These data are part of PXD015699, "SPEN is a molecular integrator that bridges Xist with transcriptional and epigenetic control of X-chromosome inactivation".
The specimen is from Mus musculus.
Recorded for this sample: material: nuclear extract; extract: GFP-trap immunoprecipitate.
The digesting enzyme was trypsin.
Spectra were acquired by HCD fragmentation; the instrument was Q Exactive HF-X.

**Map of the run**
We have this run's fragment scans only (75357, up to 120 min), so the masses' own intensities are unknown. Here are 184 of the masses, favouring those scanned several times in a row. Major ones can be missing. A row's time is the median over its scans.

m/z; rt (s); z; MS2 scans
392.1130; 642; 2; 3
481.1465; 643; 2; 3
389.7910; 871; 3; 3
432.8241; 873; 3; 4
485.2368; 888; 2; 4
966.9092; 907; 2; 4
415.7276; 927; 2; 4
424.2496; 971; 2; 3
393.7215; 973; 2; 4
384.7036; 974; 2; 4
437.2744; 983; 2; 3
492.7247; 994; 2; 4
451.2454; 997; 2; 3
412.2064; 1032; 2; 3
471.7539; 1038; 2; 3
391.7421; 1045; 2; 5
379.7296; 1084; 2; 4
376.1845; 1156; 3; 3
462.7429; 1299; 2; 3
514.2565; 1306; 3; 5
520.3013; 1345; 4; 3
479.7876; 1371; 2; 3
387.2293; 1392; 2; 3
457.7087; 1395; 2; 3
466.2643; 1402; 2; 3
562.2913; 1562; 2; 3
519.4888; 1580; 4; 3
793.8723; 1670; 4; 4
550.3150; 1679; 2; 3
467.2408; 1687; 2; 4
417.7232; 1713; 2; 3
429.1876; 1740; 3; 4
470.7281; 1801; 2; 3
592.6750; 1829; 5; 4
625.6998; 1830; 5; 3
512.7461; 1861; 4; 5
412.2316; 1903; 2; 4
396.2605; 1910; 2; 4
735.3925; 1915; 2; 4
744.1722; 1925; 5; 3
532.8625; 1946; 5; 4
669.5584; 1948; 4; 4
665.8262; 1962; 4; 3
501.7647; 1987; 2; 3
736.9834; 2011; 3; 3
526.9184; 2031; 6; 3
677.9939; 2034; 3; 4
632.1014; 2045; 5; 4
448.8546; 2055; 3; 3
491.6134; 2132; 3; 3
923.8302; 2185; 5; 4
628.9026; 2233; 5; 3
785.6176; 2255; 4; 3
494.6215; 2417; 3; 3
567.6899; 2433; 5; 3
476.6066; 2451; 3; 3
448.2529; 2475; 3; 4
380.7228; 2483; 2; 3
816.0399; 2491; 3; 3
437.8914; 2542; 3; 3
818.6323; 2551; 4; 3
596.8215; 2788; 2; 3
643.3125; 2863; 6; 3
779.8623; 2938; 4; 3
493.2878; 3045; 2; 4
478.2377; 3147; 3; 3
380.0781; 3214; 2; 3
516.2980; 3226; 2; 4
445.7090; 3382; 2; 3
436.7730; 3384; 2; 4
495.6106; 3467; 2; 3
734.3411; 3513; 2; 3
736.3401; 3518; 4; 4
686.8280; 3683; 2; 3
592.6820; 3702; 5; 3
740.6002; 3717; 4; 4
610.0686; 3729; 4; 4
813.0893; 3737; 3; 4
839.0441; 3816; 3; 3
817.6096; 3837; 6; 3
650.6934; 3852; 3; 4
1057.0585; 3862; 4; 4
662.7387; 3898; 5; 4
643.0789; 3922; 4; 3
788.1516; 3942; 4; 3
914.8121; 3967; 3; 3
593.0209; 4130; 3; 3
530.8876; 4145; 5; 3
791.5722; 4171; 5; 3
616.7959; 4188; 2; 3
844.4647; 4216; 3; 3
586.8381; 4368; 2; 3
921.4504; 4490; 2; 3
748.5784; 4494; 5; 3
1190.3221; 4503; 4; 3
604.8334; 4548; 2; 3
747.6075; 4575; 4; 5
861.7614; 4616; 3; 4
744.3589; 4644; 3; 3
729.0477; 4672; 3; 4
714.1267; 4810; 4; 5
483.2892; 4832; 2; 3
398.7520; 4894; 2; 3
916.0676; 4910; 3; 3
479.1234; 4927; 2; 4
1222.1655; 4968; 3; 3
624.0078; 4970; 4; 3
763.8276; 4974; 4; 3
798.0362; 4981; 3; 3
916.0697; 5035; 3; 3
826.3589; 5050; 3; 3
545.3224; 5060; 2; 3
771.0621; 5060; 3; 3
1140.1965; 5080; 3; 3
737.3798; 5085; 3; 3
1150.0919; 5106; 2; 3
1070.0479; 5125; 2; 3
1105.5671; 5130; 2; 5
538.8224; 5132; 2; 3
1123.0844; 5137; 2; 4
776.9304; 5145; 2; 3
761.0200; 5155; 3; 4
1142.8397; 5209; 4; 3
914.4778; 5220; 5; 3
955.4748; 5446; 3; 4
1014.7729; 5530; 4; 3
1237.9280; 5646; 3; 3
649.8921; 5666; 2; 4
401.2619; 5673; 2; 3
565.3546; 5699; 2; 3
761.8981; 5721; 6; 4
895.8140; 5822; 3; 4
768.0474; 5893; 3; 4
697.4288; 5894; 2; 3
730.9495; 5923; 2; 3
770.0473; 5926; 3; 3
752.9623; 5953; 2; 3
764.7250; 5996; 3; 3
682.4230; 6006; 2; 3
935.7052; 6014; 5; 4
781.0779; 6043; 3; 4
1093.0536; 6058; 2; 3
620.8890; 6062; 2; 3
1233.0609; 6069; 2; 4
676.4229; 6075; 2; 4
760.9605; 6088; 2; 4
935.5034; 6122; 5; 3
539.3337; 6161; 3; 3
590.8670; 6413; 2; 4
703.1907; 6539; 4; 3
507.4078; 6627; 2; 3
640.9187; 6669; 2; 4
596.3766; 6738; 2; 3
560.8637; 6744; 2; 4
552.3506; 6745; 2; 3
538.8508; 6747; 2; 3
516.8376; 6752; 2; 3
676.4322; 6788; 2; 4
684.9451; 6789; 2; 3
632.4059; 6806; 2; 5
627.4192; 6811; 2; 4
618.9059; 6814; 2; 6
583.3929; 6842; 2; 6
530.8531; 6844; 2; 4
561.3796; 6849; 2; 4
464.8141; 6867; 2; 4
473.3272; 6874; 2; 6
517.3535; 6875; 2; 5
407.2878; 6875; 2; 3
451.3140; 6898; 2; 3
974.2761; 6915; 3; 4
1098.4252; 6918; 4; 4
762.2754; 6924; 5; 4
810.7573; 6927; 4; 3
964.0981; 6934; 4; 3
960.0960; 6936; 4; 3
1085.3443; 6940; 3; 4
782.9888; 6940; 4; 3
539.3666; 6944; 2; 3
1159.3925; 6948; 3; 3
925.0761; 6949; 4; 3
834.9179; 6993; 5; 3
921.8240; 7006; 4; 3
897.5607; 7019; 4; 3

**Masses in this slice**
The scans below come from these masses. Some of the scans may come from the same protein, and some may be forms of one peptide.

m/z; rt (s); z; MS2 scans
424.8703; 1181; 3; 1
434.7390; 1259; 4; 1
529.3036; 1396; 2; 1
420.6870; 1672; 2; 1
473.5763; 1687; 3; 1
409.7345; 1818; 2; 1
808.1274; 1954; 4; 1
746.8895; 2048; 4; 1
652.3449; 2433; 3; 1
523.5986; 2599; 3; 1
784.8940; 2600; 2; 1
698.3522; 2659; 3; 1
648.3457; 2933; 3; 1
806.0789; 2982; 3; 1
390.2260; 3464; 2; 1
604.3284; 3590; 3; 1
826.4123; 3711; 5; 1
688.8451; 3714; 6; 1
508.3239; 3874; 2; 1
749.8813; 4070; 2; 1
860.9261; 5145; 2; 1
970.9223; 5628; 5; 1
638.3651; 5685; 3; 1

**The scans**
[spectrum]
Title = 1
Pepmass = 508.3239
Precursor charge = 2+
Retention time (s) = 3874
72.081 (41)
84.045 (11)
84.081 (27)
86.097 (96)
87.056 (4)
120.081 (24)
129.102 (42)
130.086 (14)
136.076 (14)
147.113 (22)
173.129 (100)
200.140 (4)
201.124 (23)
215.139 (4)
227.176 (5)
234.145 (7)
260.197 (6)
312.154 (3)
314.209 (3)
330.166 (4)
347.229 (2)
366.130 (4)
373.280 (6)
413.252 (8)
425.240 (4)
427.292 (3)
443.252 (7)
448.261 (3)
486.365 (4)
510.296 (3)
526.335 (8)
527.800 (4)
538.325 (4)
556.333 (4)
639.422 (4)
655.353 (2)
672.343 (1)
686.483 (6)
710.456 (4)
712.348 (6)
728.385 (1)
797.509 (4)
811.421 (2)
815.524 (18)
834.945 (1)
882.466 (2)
Marked peaks: 72.081 -> imm(V) | 84.045 -> imm(E-H2O) | 84.081 -> imm(K-NH3) | 86.097 -> imm(L/I) | 129.102 -> y(1)-H2O+ | 130.086 -> y(1)-NH3+ | 147.113 -> y(1)+ | 173.129 -> a(2)+ | 201.124 -> b(2)+ | 227.176 -> internal LL | 260.197 -> y(2)+ | 312.154 -> b(3)-H2O+ | 314.209 -> internal TVL | 330.166 -> b(3)+ | 373.280 -> y(3)+ | 427.292 -> internal TVLL | 443.252 -> internal IETV | 486.365 -> y(4)+ | 686.483 -> y(6)+ | 797.509 -> y(7)-H2O+ | 815.524 -> y(7)+
Likeliest peptide: SIETVLLIK
Certainty: 0.99

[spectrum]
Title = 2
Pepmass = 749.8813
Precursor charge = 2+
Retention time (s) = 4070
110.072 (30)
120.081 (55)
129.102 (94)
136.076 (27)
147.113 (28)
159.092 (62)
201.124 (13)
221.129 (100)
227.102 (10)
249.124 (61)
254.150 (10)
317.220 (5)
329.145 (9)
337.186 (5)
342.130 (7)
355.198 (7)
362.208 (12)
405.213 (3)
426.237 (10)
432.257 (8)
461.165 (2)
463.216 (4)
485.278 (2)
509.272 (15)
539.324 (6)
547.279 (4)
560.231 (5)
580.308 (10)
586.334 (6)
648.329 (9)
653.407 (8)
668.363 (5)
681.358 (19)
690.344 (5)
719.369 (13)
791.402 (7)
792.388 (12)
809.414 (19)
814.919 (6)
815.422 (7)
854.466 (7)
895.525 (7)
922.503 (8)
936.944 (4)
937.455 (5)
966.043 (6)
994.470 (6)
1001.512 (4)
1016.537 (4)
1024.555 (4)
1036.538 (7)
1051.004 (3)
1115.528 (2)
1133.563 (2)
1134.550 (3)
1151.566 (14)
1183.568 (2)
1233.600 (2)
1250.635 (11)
Marked peaks: 120.081 -> imm(F) | 129.102 -> y(1)-H2O+ | 147.113 -> y(1)+ | 221.129 -> a(2)+ | 249.124 -> b(2)+ | 329.145 -> internal VDN | 362.208 -> y(3)+ | 405.213 -> y(7)++ | 463.216 -> b(4)+ | 509.272 -> y(4)+ | 560.231 -> b(5)-NH3+ | 580.308 -> y(5)+ | 681.358 -> y(6)+ | 690.344 -> b(6)+ | 791.402 -> y(7)-H2O+ | 792.388 -> y(7)-NH3+ | 809.414 -> y(7)+ | 922.503 -> y(8)+ | 1036.538 -> y(9)+ | 1133.563 -> y(10)-H2O+ | 1134.550 -> y(10)-NH3+ | 1151.566 -> y(10)+ | 1233.600 -> b(11)-H2O+ | 1250.635 -> y(11)+
Likeliest peptide: TFVDNIQTAFNTK
Certainty: 0.99

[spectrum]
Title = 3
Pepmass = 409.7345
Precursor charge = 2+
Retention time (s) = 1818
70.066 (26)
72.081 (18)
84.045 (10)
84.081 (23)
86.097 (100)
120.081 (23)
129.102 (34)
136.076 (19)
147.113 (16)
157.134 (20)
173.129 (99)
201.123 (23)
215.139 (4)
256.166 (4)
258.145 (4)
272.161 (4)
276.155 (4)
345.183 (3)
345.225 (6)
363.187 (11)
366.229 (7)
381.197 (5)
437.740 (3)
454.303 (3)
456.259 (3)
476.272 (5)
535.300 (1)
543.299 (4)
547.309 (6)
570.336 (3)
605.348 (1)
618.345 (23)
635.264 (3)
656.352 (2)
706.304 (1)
Marked peaks: 84.045 -> imm(E-H2O) | 84.081 -> imm(K-NH3) | 86.097 -> imm(L/I) | 129.102 -> y(1)-H2O+ | 147.113 -> y(1)+ | 173.129 -> a(2)+ | 201.123 -> b(2)+ | 256.166 -> internal LAA | 258.145 -> y(2)-H2O+ | 272.161 -> b(3)+ | 276.155 -> y(2)+ | 363.187 -> y(3)+ | 476.272 -> y(4)+ | 547.309 -> y(5)+ | 618.345 -> y(6)+
Likeliest peptide: SLAALSEK
Certainty: 0.99

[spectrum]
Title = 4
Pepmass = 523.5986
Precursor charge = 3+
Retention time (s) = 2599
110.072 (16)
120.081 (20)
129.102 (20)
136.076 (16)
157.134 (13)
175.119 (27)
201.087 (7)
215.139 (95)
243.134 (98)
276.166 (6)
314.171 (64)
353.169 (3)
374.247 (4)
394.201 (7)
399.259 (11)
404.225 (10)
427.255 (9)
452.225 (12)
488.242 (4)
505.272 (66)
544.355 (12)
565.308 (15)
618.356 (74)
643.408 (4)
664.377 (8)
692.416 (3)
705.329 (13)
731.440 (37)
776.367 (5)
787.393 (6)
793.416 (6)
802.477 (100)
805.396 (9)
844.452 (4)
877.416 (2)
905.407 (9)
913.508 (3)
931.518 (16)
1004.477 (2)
Marked peaks: 120.081 -> imm(F) | 136.076 -> imm(Y) | 175.119 -> y(1)+ | 353.169 -> b(6)++ | 452.225 -> y(3)+ | 565.308 -> y(4)+ | 664.377 -> y(5)+ | 705.329 -> b(6)+ | 776.367 -> b(7)+ | 793.416 -> y(6)+ | 877.416 -> a(8)+ | 905.407 -> b(8)+ | 1004.477 -> b(9)+
Likeliest peptide: TRAFNDAEVLYNR
Certainty: 0.99

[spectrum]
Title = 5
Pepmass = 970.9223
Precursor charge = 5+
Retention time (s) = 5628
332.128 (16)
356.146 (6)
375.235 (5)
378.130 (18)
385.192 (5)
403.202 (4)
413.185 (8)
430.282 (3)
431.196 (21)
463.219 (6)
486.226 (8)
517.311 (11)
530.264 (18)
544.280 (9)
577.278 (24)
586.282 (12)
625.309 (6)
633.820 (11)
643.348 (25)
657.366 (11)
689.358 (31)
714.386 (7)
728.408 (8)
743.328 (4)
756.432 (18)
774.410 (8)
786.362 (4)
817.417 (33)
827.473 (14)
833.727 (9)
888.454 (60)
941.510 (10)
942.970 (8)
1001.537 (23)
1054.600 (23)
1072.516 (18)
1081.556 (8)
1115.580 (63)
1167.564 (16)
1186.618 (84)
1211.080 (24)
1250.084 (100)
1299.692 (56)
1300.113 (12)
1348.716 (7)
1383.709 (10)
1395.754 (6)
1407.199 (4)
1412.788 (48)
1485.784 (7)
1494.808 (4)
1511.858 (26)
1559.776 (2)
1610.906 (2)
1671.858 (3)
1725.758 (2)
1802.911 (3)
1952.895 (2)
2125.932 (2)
Marked peaks: -
Likeliest peptide: unidentified
Part of the spectrum fits: EMAVVLLANLAQGDSLAAR [z=2] - 332.128 -> b(3)+ | 431.196 -> b(4)+ | 517.311 -> y(5)+ | 530.264 -> b(5)+ | 643.348 -> b(6)+ | 689.358 -> y(7)+ | 756.432 -> b(7)+ | 817.417 -> y(8)+ | 827.473 -> b(8)+ | 888.454 -> y(9)+ | 941.510 -> b(9)+ | 1001.537 -> y(10)+ | 1054.600 -> b(10)+ | 1115.580 -> y(11)+ | 1186.618 -> y(12)+ | 1412.788 -> y(14)+ | 1511.858 -> y(15)+

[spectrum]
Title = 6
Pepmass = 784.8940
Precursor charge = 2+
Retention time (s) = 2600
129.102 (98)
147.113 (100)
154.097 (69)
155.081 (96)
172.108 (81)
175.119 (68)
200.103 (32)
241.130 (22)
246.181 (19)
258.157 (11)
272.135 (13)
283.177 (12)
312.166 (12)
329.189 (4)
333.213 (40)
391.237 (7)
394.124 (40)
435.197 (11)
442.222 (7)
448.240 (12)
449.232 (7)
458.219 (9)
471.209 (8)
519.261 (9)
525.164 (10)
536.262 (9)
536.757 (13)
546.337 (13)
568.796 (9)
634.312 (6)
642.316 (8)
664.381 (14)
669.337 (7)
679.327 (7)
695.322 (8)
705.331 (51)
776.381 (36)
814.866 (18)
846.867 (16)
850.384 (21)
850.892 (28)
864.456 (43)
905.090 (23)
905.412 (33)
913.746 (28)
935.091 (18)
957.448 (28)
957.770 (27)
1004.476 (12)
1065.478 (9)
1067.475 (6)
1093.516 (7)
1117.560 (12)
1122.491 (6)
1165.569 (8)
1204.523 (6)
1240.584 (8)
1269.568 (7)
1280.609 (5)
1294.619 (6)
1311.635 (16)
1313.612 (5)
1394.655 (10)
Same neutral mass as scan 4, at another charge and at about the same time. The peaks in common include that scan's b(6)+, b(7)+, b(8)+, b(9)+, y(1)+ and y(5)+.
Marked peaks: 175.119 -> y(1)+ | 241.130 -> b(2)-NH3+ | 258.157 -> b(2)+ | 272.135 -> y(2)-NH3+ | 312.166 -> b(3)-NH3+ | 329.189 -> b(3)+ | 435.197 -> y(3)-NH3+ | 664.381 -> y(5)+ | 705.331 -> b(6)+ | 776.381 -> b(7)+ | 864.456 -> y(7)+ | 905.412 -> b(8)+ | 1004.476 -> b(9)+ | 1093.516 -> y(9)+ | 1117.560 -> b(10)+ | 1240.584 -> y(10)+ | 1280.609 -> b(11)+ | 1294.619 -> y(11)-NH3+ | 1311.635 -> y(11)+ | 1394.655 -> b(12)+
Likeliest peptide: TRAFNDAEVLYNR
Certainty: 0.99

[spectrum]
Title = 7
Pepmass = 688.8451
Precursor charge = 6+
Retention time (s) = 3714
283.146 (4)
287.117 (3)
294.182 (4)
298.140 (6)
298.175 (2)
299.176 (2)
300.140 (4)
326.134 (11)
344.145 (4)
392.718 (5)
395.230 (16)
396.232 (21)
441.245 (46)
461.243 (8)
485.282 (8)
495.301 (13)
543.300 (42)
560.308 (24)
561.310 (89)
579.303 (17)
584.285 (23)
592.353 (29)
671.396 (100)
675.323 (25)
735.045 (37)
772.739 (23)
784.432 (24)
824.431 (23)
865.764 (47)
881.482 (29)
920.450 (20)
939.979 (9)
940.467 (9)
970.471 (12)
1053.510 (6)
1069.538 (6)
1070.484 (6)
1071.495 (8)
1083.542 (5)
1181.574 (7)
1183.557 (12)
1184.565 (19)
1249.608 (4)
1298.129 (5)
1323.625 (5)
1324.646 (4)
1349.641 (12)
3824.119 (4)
Marked peaks: 461.243 -> b(8)++ | 579.303 -> y(15)+++ | 824.431 -> b(7)+ | 865.764 -> y(24)+++ | 1069.538 -> y(19)++ | 1249.608 -> y(23)++ | 1298.129 -> y(24)++ | 1323.625 -> b(12)+
Likeliest peptide: EAYHLPLPMAAEPLPSSSVSGEEARLPHREEAEIAESK
Certainty: 0.60
Next best: anything else, 0.40

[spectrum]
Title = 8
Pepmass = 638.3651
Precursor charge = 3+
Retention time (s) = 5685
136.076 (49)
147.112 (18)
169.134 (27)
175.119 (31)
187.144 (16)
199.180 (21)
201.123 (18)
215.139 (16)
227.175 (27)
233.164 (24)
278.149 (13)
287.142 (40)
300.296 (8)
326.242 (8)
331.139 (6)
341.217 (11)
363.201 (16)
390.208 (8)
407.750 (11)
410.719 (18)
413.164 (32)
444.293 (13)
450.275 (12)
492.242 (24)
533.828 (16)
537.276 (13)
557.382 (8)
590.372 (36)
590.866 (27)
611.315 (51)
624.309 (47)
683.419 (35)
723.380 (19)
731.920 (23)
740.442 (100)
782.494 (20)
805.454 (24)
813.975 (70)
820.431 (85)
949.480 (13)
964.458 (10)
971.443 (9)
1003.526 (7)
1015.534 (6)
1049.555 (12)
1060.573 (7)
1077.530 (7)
Marked peaks: 175.119 -> y(1)+ | 287.142 -> b(2)+ | 444.293 -> y(4)+ | 533.828 -> y(9)++ | 557.382 -> y(5)+ | 590.372 -> y(10)++ | 683.419 -> y(12)++ | 740.442 -> y(13)++ | 782.494 -> y(7)+ | 805.454 -> y(14)-NH3++ | 813.975 -> y(14)++
Likeliest peptide: (ac)-MLFNSVLRQPQLGVLR
Certainty: 0.99

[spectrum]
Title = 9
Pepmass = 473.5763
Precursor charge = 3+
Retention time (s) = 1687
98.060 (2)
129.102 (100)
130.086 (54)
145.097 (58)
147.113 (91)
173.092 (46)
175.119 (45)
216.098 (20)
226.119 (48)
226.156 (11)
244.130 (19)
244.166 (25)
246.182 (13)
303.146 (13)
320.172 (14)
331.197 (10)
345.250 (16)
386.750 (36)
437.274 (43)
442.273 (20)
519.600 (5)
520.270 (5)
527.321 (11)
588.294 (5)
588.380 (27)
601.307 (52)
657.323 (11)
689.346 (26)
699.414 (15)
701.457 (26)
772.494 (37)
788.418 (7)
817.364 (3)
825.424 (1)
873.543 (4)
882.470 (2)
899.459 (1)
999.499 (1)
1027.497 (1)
Marked peaks: 129.102 -> y(1)-H2O+ | 130.086 -> y(1)-NH3+ | 147.113 -> y(1)+ | 216.098 -> b(2)+ | 226.156 -> y(2)-H2O+ | 244.166 -> y(2)+ | 331.197 -> y(3)+ | 588.294 -> y(5)+ | 689.346 -> y(6)+ | 788.418 -> y(7)+
Likeliest peptide: QSSVTQVTEQSPK
Certainty: 0.99

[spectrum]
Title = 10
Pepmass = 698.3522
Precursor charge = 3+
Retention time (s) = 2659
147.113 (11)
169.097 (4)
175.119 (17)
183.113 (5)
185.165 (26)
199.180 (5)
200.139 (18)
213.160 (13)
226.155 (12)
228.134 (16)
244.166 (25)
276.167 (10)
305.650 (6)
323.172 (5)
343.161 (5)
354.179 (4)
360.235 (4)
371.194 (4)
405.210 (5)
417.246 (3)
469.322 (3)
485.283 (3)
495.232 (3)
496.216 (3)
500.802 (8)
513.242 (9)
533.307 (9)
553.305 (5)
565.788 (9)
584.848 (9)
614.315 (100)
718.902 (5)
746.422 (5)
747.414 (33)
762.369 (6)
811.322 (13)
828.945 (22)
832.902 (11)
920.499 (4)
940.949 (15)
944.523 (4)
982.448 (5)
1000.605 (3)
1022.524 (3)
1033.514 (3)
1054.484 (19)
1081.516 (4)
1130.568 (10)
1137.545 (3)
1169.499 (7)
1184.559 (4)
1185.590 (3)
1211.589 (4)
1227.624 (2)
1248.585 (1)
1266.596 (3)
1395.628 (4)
Marked peaks: 175.119 -> y(1)+ | 185.165 -> a(2)+ | 213.160 -> b(2)+ | 276.167 -> y(2)+ | 405.210 -> y(3)+ | 533.307 -> y(4)+ | 746.422 -> y(6)+ | 762.369 -> y(12)++ | 940.949 -> y(15)++ | 1022.524 -> y(8)+ | 1054.484 -> b(9)-NH3+ | 1137.545 -> y(9)+ | 1248.585 -> y(10)-H2O+ | 1266.596 -> y(10)+ | 1395.628 -> y(11)+
Likeliest peptide: VILDEKEEDEFNVKETR
Certainty: 0.99

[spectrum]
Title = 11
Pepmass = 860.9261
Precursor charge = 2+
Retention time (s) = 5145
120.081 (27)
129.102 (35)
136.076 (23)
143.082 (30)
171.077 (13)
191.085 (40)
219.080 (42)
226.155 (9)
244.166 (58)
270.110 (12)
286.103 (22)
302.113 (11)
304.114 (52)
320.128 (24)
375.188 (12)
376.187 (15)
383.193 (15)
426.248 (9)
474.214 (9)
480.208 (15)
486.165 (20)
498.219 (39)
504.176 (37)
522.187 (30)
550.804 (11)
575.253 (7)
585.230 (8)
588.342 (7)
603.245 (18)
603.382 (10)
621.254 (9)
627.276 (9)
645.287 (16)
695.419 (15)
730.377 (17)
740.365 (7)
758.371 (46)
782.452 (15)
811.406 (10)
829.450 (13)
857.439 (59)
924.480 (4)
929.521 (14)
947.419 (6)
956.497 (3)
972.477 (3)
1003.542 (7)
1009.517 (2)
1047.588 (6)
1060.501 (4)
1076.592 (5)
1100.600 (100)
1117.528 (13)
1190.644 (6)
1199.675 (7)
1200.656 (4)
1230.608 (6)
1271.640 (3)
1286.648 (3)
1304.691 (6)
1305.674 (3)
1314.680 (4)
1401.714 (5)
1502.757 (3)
Marked peaks: 120.081 -> imm(F) | 129.102 -> y(1)-H2O+ | 191.085 -> a(2)+ | 219.080 -> b(2)+ | 226.155 -> y(2)-H2O+ | 244.166 -> y(2)+ | 270.110 -> internal PGD | 286.103 -> internal TSD-H2O | 302.113 -> b(3)-H2O+ | 304.114 -> internal TSD | 320.128 -> b(3)+ | 376.187 -> internal LDF | 383.193 -> internal PGDL | 498.219 -> internal PGDLD | 504.176 -> b(5)-H2O+ | 522.187 -> b(5)+ | 550.804 -> y(10)++ | 603.245 -> b(6)-H2O+ | 603.382 -> y(5)+ | 621.254 -> b(6)+ | 645.287 -> internal PGDLDF | 1003.542 -> y(9)+ | 1100.600 -> y(10)+ | 1199.675 -> y(11)+ | 1314.680 -> y(12)+ | 1401.714 -> y(13)+ | 1502.757 -> y(14)+
Likeliest peptide: SMTSDVPGDLDFLVPK
Certainty: 0.99
Another precursor seems to contribute: GLPYRATENDIYNFFSPLNPVR [z=3] - 695.419 -> y(6)+ | 782.452 -> y(7)+ | 929.521 -> y(8)+ | 1076.592 -> y(9)+ | 1117.528 -> b(10)+ | 1230.608 -> b(11)+

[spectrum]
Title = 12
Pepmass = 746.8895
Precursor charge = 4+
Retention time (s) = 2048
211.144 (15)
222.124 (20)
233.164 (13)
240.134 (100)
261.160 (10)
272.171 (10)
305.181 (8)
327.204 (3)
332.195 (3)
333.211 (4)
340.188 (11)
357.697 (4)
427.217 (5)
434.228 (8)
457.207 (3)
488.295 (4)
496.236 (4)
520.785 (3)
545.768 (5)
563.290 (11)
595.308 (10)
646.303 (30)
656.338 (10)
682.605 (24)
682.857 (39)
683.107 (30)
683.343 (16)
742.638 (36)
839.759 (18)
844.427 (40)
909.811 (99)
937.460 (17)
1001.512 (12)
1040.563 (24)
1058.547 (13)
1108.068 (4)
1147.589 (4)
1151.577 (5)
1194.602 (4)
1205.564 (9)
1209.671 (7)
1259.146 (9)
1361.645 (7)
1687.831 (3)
Marked peaks: 211.144 -> internal PI | 240.134 -> b(2)-H2O+ | 305.181 -> y(3)+ | 327.204 -> a(3)+ | 340.188 -> internal PIE | 427.217 -> b(8)-NH3++ | 434.228 -> y(4)+ | 545.768 -> y(10)++ | 563.290 -> y(16)+++ | 646.303 -> y(6)+ | 682.605 -> y(26)++++ | 682.857 -> y(26)++++ 13C | 683.107 -> y(26)++++ 13C2 | 742.638 -> parent-NH3++++ | 839.759 -> y(24)+++ | 844.427 -> y(16)++ | 909.811 -> y(26)+++ | 937.460 -> y(18)++ | 1001.512 -> y(19)++ | 1194.602 -> y(23)++ | 1205.564 -> y(11)+ | 1209.671 -> b(23)-H2O++ | 1259.146 -> y(24)++ | 1361.645 -> y(13)+ | 1687.831 -> y(16)+
Likeliest peptide: EKPIESSVIKADPTKGVDQTSKPDETGK
Certainty: 0.90

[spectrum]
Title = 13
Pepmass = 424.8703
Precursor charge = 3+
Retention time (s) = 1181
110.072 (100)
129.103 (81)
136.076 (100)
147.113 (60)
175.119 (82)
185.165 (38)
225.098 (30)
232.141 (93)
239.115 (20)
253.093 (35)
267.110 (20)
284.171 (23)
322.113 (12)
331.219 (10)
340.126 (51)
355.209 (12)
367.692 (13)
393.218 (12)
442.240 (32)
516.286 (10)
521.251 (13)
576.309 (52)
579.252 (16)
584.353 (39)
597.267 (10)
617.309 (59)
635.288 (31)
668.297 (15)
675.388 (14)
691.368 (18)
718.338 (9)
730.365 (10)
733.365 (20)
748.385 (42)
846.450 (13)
Marked peaks: 110.072 -> imm(H) | 129.103 -> y(1)-H2O+ | 136.076 -> imm(Y) | 147.113 -> y(1)+ | 284.171 -> y(2)+ | 322.113 -> internal DSH-H2O | 340.126 -> internal DSH | 355.209 -> y(3)+ | 442.240 -> y(4)+ | 579.252 -> b(6)-H2O+ | 597.267 -> b(6)+ | 668.297 -> b(7)+ | 733.365 -> y(7)+ | 846.450 -> y(8)+
Likeliest peptide: SDSHLGAYSAHK
Certainty: 0.98

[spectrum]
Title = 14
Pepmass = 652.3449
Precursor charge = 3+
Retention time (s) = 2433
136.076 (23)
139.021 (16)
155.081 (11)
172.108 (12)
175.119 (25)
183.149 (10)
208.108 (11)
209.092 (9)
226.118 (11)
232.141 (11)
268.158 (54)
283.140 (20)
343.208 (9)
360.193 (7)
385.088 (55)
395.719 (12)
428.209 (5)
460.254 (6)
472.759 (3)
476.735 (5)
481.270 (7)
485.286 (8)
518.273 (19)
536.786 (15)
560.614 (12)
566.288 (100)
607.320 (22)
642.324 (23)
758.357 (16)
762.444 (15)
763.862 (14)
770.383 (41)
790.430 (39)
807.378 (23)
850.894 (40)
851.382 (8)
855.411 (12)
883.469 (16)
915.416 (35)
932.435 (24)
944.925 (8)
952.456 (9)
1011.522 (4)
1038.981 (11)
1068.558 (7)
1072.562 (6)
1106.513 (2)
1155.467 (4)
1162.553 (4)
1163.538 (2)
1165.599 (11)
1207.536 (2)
Marked peaks: 136.076 -> imm(Y) | 172.108 -> y(3)++ | 175.119 -> y(1)+ | 226.118 -> internal APG | 283.140 -> internal PGQ | 343.208 -> y(3)+ | 395.719 -> b(8)++ | 472.759 -> b(10)++ | 536.786 -> b(11)++ | 607.320 -> y(5)+ | 770.383 -> y(6)+ | 790.430 -> b(8)+ | 883.469 -> y(7)+ | 1011.522 -> y(8)+ | 1072.562 -> b(11)+ | 1165.599 -> y(10)+
Likeliest peptide: THRGPGLAPGQIYTYPAR
Certainty: 0.90

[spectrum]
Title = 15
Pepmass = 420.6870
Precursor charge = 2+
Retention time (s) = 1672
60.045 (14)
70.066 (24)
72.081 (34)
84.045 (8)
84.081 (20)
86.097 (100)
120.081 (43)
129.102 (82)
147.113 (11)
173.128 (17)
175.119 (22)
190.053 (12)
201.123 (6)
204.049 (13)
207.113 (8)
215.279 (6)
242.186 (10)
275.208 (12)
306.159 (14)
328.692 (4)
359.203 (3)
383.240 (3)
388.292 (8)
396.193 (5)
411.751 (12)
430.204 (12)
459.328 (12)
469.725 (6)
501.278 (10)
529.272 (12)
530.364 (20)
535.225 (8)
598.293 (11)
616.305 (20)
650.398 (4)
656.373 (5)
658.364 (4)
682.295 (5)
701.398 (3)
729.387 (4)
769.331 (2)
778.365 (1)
Marked peaks: 60.045 -> imm(S) | 120.081 -> imm(F) | 175.119 -> y(1)+ | 306.159 -> y(2)+ | 535.225 -> b(5)+ | 682.295 -> y(5)+ | 769.331 -> y(6)+
Likeliest peptide: ASFNDMR
Certainty: 0.90

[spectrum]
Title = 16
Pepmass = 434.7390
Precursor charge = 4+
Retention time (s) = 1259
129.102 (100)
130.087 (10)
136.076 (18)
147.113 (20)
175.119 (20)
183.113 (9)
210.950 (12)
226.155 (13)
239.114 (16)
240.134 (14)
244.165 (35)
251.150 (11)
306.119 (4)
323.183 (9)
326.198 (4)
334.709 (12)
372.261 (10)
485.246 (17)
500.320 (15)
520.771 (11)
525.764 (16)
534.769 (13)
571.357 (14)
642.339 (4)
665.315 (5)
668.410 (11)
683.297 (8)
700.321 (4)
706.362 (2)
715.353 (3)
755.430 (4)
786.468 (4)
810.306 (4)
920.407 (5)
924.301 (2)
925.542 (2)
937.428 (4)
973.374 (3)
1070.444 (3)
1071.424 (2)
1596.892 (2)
Marked peaks: 129.102 -> y(1)-H2O+ | 130.087 -> y(1)-NH3+ | 147.113 -> y(1)+ | 226.155 -> y(2)-H2O+ | 239.114 -> b(2)+ | 244.165 -> y(2)+ | 326.198 -> y(6)-NH3++ | 334.709 -> y(6)++ | 372.261 -> y(3)+ | 500.320 -> y(4)+ | 525.764 -> b(10)-H2O++ | 534.769 -> b(10)++ | 571.357 -> y(5)+ | 668.410 -> y(6)+ | 683.297 -> b(6)+ | 925.542 -> y(9)+
Likeliest peptide: HTETVDKGLSPAQKPK
Certainty: 0.99

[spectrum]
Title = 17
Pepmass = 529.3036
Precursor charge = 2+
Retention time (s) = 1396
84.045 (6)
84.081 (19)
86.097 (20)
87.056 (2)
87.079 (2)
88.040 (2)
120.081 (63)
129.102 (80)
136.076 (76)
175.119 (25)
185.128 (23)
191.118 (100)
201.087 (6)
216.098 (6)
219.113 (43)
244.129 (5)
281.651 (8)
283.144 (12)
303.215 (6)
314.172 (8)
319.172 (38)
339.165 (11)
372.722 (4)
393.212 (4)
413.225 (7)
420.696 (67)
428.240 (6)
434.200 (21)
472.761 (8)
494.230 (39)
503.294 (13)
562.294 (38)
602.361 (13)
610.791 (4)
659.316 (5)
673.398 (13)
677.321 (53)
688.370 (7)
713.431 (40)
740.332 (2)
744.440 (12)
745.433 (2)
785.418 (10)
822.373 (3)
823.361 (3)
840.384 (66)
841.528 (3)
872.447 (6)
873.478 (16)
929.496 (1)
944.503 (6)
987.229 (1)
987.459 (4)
Marked peaks: 84.045 -> imm(E-H2O) | 84.081 -> imm(K-NH3) | 86.097 -> imm(L/I) | 175.119 -> y(1)+ | 185.128 -> b(2)+ | 303.215 -> y(2)+ | 314.172 -> b(3)+ | 372.722 -> y(7)++ | 428.240 -> y(8)-H2O++ | 472.761 -> y(9)++ | 503.294 -> y(4)+ | 602.361 -> y(5)+ | 673.398 -> y(6)+ | 744.440 -> y(7)+ | 873.478 -> y(8)+
Likeliest peptide: LAEAAVAEKR
Certainty: 0.99
Another precursor seems to contribute: AFYDKDGSR [z=2] - 219.113 -> b(2)+ | 319.172 -> y(3)+ | 434.200 -> y(4)+ | 562.294 -> y(5)+ | 677.321 -> y(6)+ | 840.384 -> y(7)+ | 987.459 -> y(8)+

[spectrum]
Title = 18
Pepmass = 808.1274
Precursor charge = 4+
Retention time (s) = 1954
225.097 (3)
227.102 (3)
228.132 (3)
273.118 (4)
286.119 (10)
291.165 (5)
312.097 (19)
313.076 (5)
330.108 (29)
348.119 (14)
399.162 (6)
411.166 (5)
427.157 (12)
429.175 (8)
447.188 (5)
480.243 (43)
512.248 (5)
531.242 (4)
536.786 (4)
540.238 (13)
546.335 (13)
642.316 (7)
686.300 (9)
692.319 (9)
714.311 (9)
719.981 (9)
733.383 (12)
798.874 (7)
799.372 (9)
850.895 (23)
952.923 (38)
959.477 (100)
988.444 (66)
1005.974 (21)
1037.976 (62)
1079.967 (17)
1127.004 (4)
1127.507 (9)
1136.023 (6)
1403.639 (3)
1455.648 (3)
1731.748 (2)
Marked peaks: 225.097 -> internal SH | 227.102 -> internal PE | 228.132 -> internal NL | 291.165 -> y(3)+ | 399.162 -> a(4)+ | 427.157 -> b(4)+ | 480.243 -> y(9)++ | 512.248 -> a(5)+ | 531.242 -> y(5)-NH3+ | 536.786 -> y(10)++ | 540.238 -> b(5)+ | 686.300 -> b(19)+++ | 719.981 -> b(20)+++ | 733.383 -> y(7)+ | 959.477 -> y(9)+ | 988.444 -> y(18)++ | 1127.004 -> b(21)-H2O++ | 1127.507 -> b(21)-NH3++ | 1136.023 -> b(21)++
Likeliest peptide: SDSHLGAYSAHKSENLEDDTLPEGKQESGK
Certainty: 0.90

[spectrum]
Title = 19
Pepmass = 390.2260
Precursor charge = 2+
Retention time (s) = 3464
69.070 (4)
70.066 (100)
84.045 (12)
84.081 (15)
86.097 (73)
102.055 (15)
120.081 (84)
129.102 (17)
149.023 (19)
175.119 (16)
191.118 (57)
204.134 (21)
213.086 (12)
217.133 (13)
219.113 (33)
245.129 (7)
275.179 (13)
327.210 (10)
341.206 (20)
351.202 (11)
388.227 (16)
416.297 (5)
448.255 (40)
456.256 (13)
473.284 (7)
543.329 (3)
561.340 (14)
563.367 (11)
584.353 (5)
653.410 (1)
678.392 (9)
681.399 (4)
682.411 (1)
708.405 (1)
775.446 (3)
Marked peaks: 70.066 -> imm(P) | 84.081 -> imm(K-NH3) | 86.097 -> imm(L/I) | 120.081 -> imm(F) | 129.102 -> y(1)-H2O+ | 191.118 -> a(2)+ | 204.134 -> y(2)+ | 217.133 -> internal PF-CO | 219.113 -> b(2)+ | 245.129 -> internal PF | 351.202 -> y(3)+ | 448.255 -> y(4)+ | 561.340 -> y(5)+ | 708.405 -> y(6)+
Likeliest peptide: AFLPFGK
Certainty: 0.99
Another precursor seems to contribute: RGIEKPPFELPDFIKR [z=5] - 175.119 -> y(1)+ | 327.210 -> b(3)+ | 416.297 -> y(3)+ | 456.256 -> b(4)+ | 563.367 -> y(4)+ | 584.353 -> b(5)+ | 678.392 -> y(5)+ | 681.399 -> b(6)+ | 775.446 -> y(6)+

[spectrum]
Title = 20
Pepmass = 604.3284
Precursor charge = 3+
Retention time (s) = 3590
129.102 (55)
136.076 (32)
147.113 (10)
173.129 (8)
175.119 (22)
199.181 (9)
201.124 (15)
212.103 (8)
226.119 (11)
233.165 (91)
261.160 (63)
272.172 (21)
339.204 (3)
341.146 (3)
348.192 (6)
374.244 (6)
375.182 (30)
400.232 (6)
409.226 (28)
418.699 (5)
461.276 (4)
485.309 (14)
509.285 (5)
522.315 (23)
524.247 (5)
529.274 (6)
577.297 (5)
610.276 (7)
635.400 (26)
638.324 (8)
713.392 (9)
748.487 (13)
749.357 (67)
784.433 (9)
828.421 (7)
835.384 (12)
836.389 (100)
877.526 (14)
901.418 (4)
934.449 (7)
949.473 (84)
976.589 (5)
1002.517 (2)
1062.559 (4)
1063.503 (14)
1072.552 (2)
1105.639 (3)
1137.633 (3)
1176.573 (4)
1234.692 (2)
Marked peaks: 136.076 -> imm(Y) | 175.119 -> y(1)+ | 272.172 -> y(2)+ | 409.226 -> y(3)+ | 522.315 -> y(4)+ | 577.297 -> b(5)+ | 635.400 -> y(5)+ | 748.487 -> y(6)+ | 835.384 -> b(7)+ | 877.526 -> y(7)+ | 934.449 -> b(8)+ | 976.589 -> y(8)+ | 1063.503 -> b(9)+ | 1105.639 -> y(9)+ | 1176.573 -> b(10)+ | 1234.692 -> y(10)+
Likeliest peptide: KYGEVEEVEILLHPR
Certainty: 0.99

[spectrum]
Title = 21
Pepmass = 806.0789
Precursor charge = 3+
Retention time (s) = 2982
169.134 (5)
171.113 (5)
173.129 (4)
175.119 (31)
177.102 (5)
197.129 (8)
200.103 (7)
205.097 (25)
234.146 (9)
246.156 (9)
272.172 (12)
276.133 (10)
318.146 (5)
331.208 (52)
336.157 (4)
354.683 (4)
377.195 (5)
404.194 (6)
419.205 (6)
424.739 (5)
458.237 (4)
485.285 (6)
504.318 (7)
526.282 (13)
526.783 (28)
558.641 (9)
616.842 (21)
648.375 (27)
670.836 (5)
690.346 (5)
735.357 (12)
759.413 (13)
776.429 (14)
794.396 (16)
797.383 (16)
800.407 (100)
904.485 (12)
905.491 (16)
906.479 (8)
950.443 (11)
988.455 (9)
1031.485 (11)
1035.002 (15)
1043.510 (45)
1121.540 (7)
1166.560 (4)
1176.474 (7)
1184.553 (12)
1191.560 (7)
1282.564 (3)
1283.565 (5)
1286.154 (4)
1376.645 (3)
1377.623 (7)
Marked peaks: 171.113 -> internal GI | 175.119 -> y(1)+ | 331.208 -> y(3)+ | 616.842 -> y(11)++ | 670.836 -> b(11)++ | 759.413 -> y(14)++ | 800.407 -> parent-NH3+++ | 906.479 -> y(8)+ | 1035.002 -> b(18)-NH3++ | 1043.510 -> b(18)++ | 1121.540 -> b(20)++ | 1166.560 -> b(10)-H2O+ | 1184.553 -> b(10)+
Likeliest peptide: QLQEEDRGIDRVAIYSPDGVR
Certainty: 0.90

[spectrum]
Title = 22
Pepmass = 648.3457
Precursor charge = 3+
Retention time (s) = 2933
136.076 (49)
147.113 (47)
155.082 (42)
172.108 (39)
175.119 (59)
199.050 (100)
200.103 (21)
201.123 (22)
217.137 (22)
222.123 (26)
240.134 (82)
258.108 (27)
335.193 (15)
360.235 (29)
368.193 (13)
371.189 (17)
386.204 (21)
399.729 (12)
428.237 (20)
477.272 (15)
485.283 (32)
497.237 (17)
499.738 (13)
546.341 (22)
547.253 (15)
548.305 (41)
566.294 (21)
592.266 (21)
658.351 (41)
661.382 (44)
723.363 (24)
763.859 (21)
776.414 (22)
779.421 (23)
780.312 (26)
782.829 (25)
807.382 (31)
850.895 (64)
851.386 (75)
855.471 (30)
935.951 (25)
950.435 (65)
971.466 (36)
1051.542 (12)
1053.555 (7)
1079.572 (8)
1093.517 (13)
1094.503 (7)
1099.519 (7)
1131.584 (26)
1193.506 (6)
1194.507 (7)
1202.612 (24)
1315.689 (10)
Marked peaks: 147.113 -> y(1)+ | 240.134 -> b(2)-H2O+ | 335.193 -> y(3)+ | 368.193 -> b(3)-H2O+ | 386.204 -> b(3)+ | 399.729 -> y(8)++ | 428.237 -> y(9)++ | 477.272 -> y(5)+ | 497.237 -> b(4)-H2O+ | 548.305 -> y(6)+ | 566.294 -> y(11)++ | 658.351 -> y(13)++ | 661.382 -> y(7)+ | 779.421 -> y(15)++ | 855.471 -> y(9)+ | 1131.584 -> y(11)+ | 1202.612 -> y(12)+ | 1315.689 -> y(13)+
Likeliest peptide: EKQEILAFEGHLAAASTK
Certainty: 0.99

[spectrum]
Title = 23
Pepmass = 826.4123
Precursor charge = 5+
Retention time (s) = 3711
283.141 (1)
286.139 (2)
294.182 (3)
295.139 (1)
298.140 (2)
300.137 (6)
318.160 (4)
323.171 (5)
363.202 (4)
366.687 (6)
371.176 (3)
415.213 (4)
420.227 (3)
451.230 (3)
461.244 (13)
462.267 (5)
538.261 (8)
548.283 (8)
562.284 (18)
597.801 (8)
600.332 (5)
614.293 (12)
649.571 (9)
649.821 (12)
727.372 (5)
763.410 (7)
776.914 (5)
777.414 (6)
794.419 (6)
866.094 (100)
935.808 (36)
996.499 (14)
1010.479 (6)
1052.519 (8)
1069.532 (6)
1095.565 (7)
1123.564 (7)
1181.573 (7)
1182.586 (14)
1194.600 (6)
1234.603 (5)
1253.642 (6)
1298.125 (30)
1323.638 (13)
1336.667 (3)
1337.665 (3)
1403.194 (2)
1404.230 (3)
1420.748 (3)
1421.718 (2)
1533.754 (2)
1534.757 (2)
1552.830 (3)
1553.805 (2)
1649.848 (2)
Marked peaks: 298.140 -> internal AEP | 300.137 -> internal PMA | 371.176 -> internal PMAA | 461.244 -> b(8)++ | 562.284 -> b(10)++ | 597.801 -> b(11)++ | 614.293 -> b(5)+ | 649.821 -> y(11)++ | 935.808 -> y(26)+++ | 1052.519 -> b(9)+ | 1069.532 -> y(19)++ | 1095.565 -> a(10)+ | 1123.564 -> b(10)+ | 1194.600 -> b(11)+ | 1298.125 -> y(24)++ | 1323.638 -> b(12)+ | 1403.194 -> y(26)++ | 1533.754 -> b(14)+ | 1534.757 -> b(14)+ 13C
Likeliest peptide: EAYHLPLPMAAEPLPSSSVSGEEARLPHREEAEIAESK
Certainty: 0.60
Next best: anything else, 0.40

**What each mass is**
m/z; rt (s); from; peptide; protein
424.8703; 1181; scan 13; SDSHLGAYSAHK; Znf638
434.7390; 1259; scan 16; HTETVDKGLSPAQKPK; Znf638
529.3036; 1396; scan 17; LAEAAVAEKR; Ints1
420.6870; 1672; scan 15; ASFNDMR; Smc6
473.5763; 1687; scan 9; QSSVTQVTEQSPK; Znf638
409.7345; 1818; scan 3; SLAALSEK; Haus1
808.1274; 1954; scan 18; SDSHLGAYSAHKSENLEDDTLPEGKQESGK; Znf638
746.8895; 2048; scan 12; EKPIESSVIKADPTKGVDQTSKPDETGK; a variant or close relative of Znf638
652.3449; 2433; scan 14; THRGPGLAPGQIYTYPAR; Dpf1
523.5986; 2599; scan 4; TRAFNDAEVLYNR; Smc6
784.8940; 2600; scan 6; TRAFNDAEVLYNR; Smc6
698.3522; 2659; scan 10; VILDEKEEDEFNVKETR; Znf638
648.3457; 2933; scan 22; EKQEILAFEGHLAAASTK; Ints1
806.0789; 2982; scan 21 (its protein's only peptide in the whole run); QLQEEDRGIDRVAIYSPDGVR; Mcu (rests on one peptide)
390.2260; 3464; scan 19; AFLPFGK; Znf638
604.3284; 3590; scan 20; KYGEVEEVEILLHPR; Setd1a
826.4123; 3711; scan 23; EAYHLPLPMAAEPLPSSSVSGEEARLPHREEAEIAESK (uncertain); Setd1a, if the peptide is right
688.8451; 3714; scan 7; EAYHLPLPMAAEPLPSSSVSGEEARLPHREEAEIAESK (uncertain); Setd1a, if the peptide is right
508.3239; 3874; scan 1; SIETVLLIK; Smc6
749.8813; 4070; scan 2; TFVDNIQTAFNTK; Ints1
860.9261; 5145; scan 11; SMTSDVPGDLDFLVPK; Znf638
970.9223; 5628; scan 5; unlabelled; -
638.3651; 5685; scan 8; (ac)-MLFNSVLRQPQLGVLR; Dtl

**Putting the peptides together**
- Scans 1, 4, 6 and 15: 3 peptides of Structural maintenance of chromosomes protein 6 (Smc6, Q924W5). These scans cover residues 363-375, 613-621 and 985-991 of its 1097 residues.
- Scans 2, 17 and 22: 3 peptides of Integrator complex subunit 1 (Ints1, Q6P4S8). These scans cover residues 92-101, 248-260 and 804-821 of its 2195 residues.
- Scans 9, 10, 11, 12, 13, 16, 18 and 19: 8 peptides of Zinc finger protein 638 (Znf638, Q61464) or of its close relatives.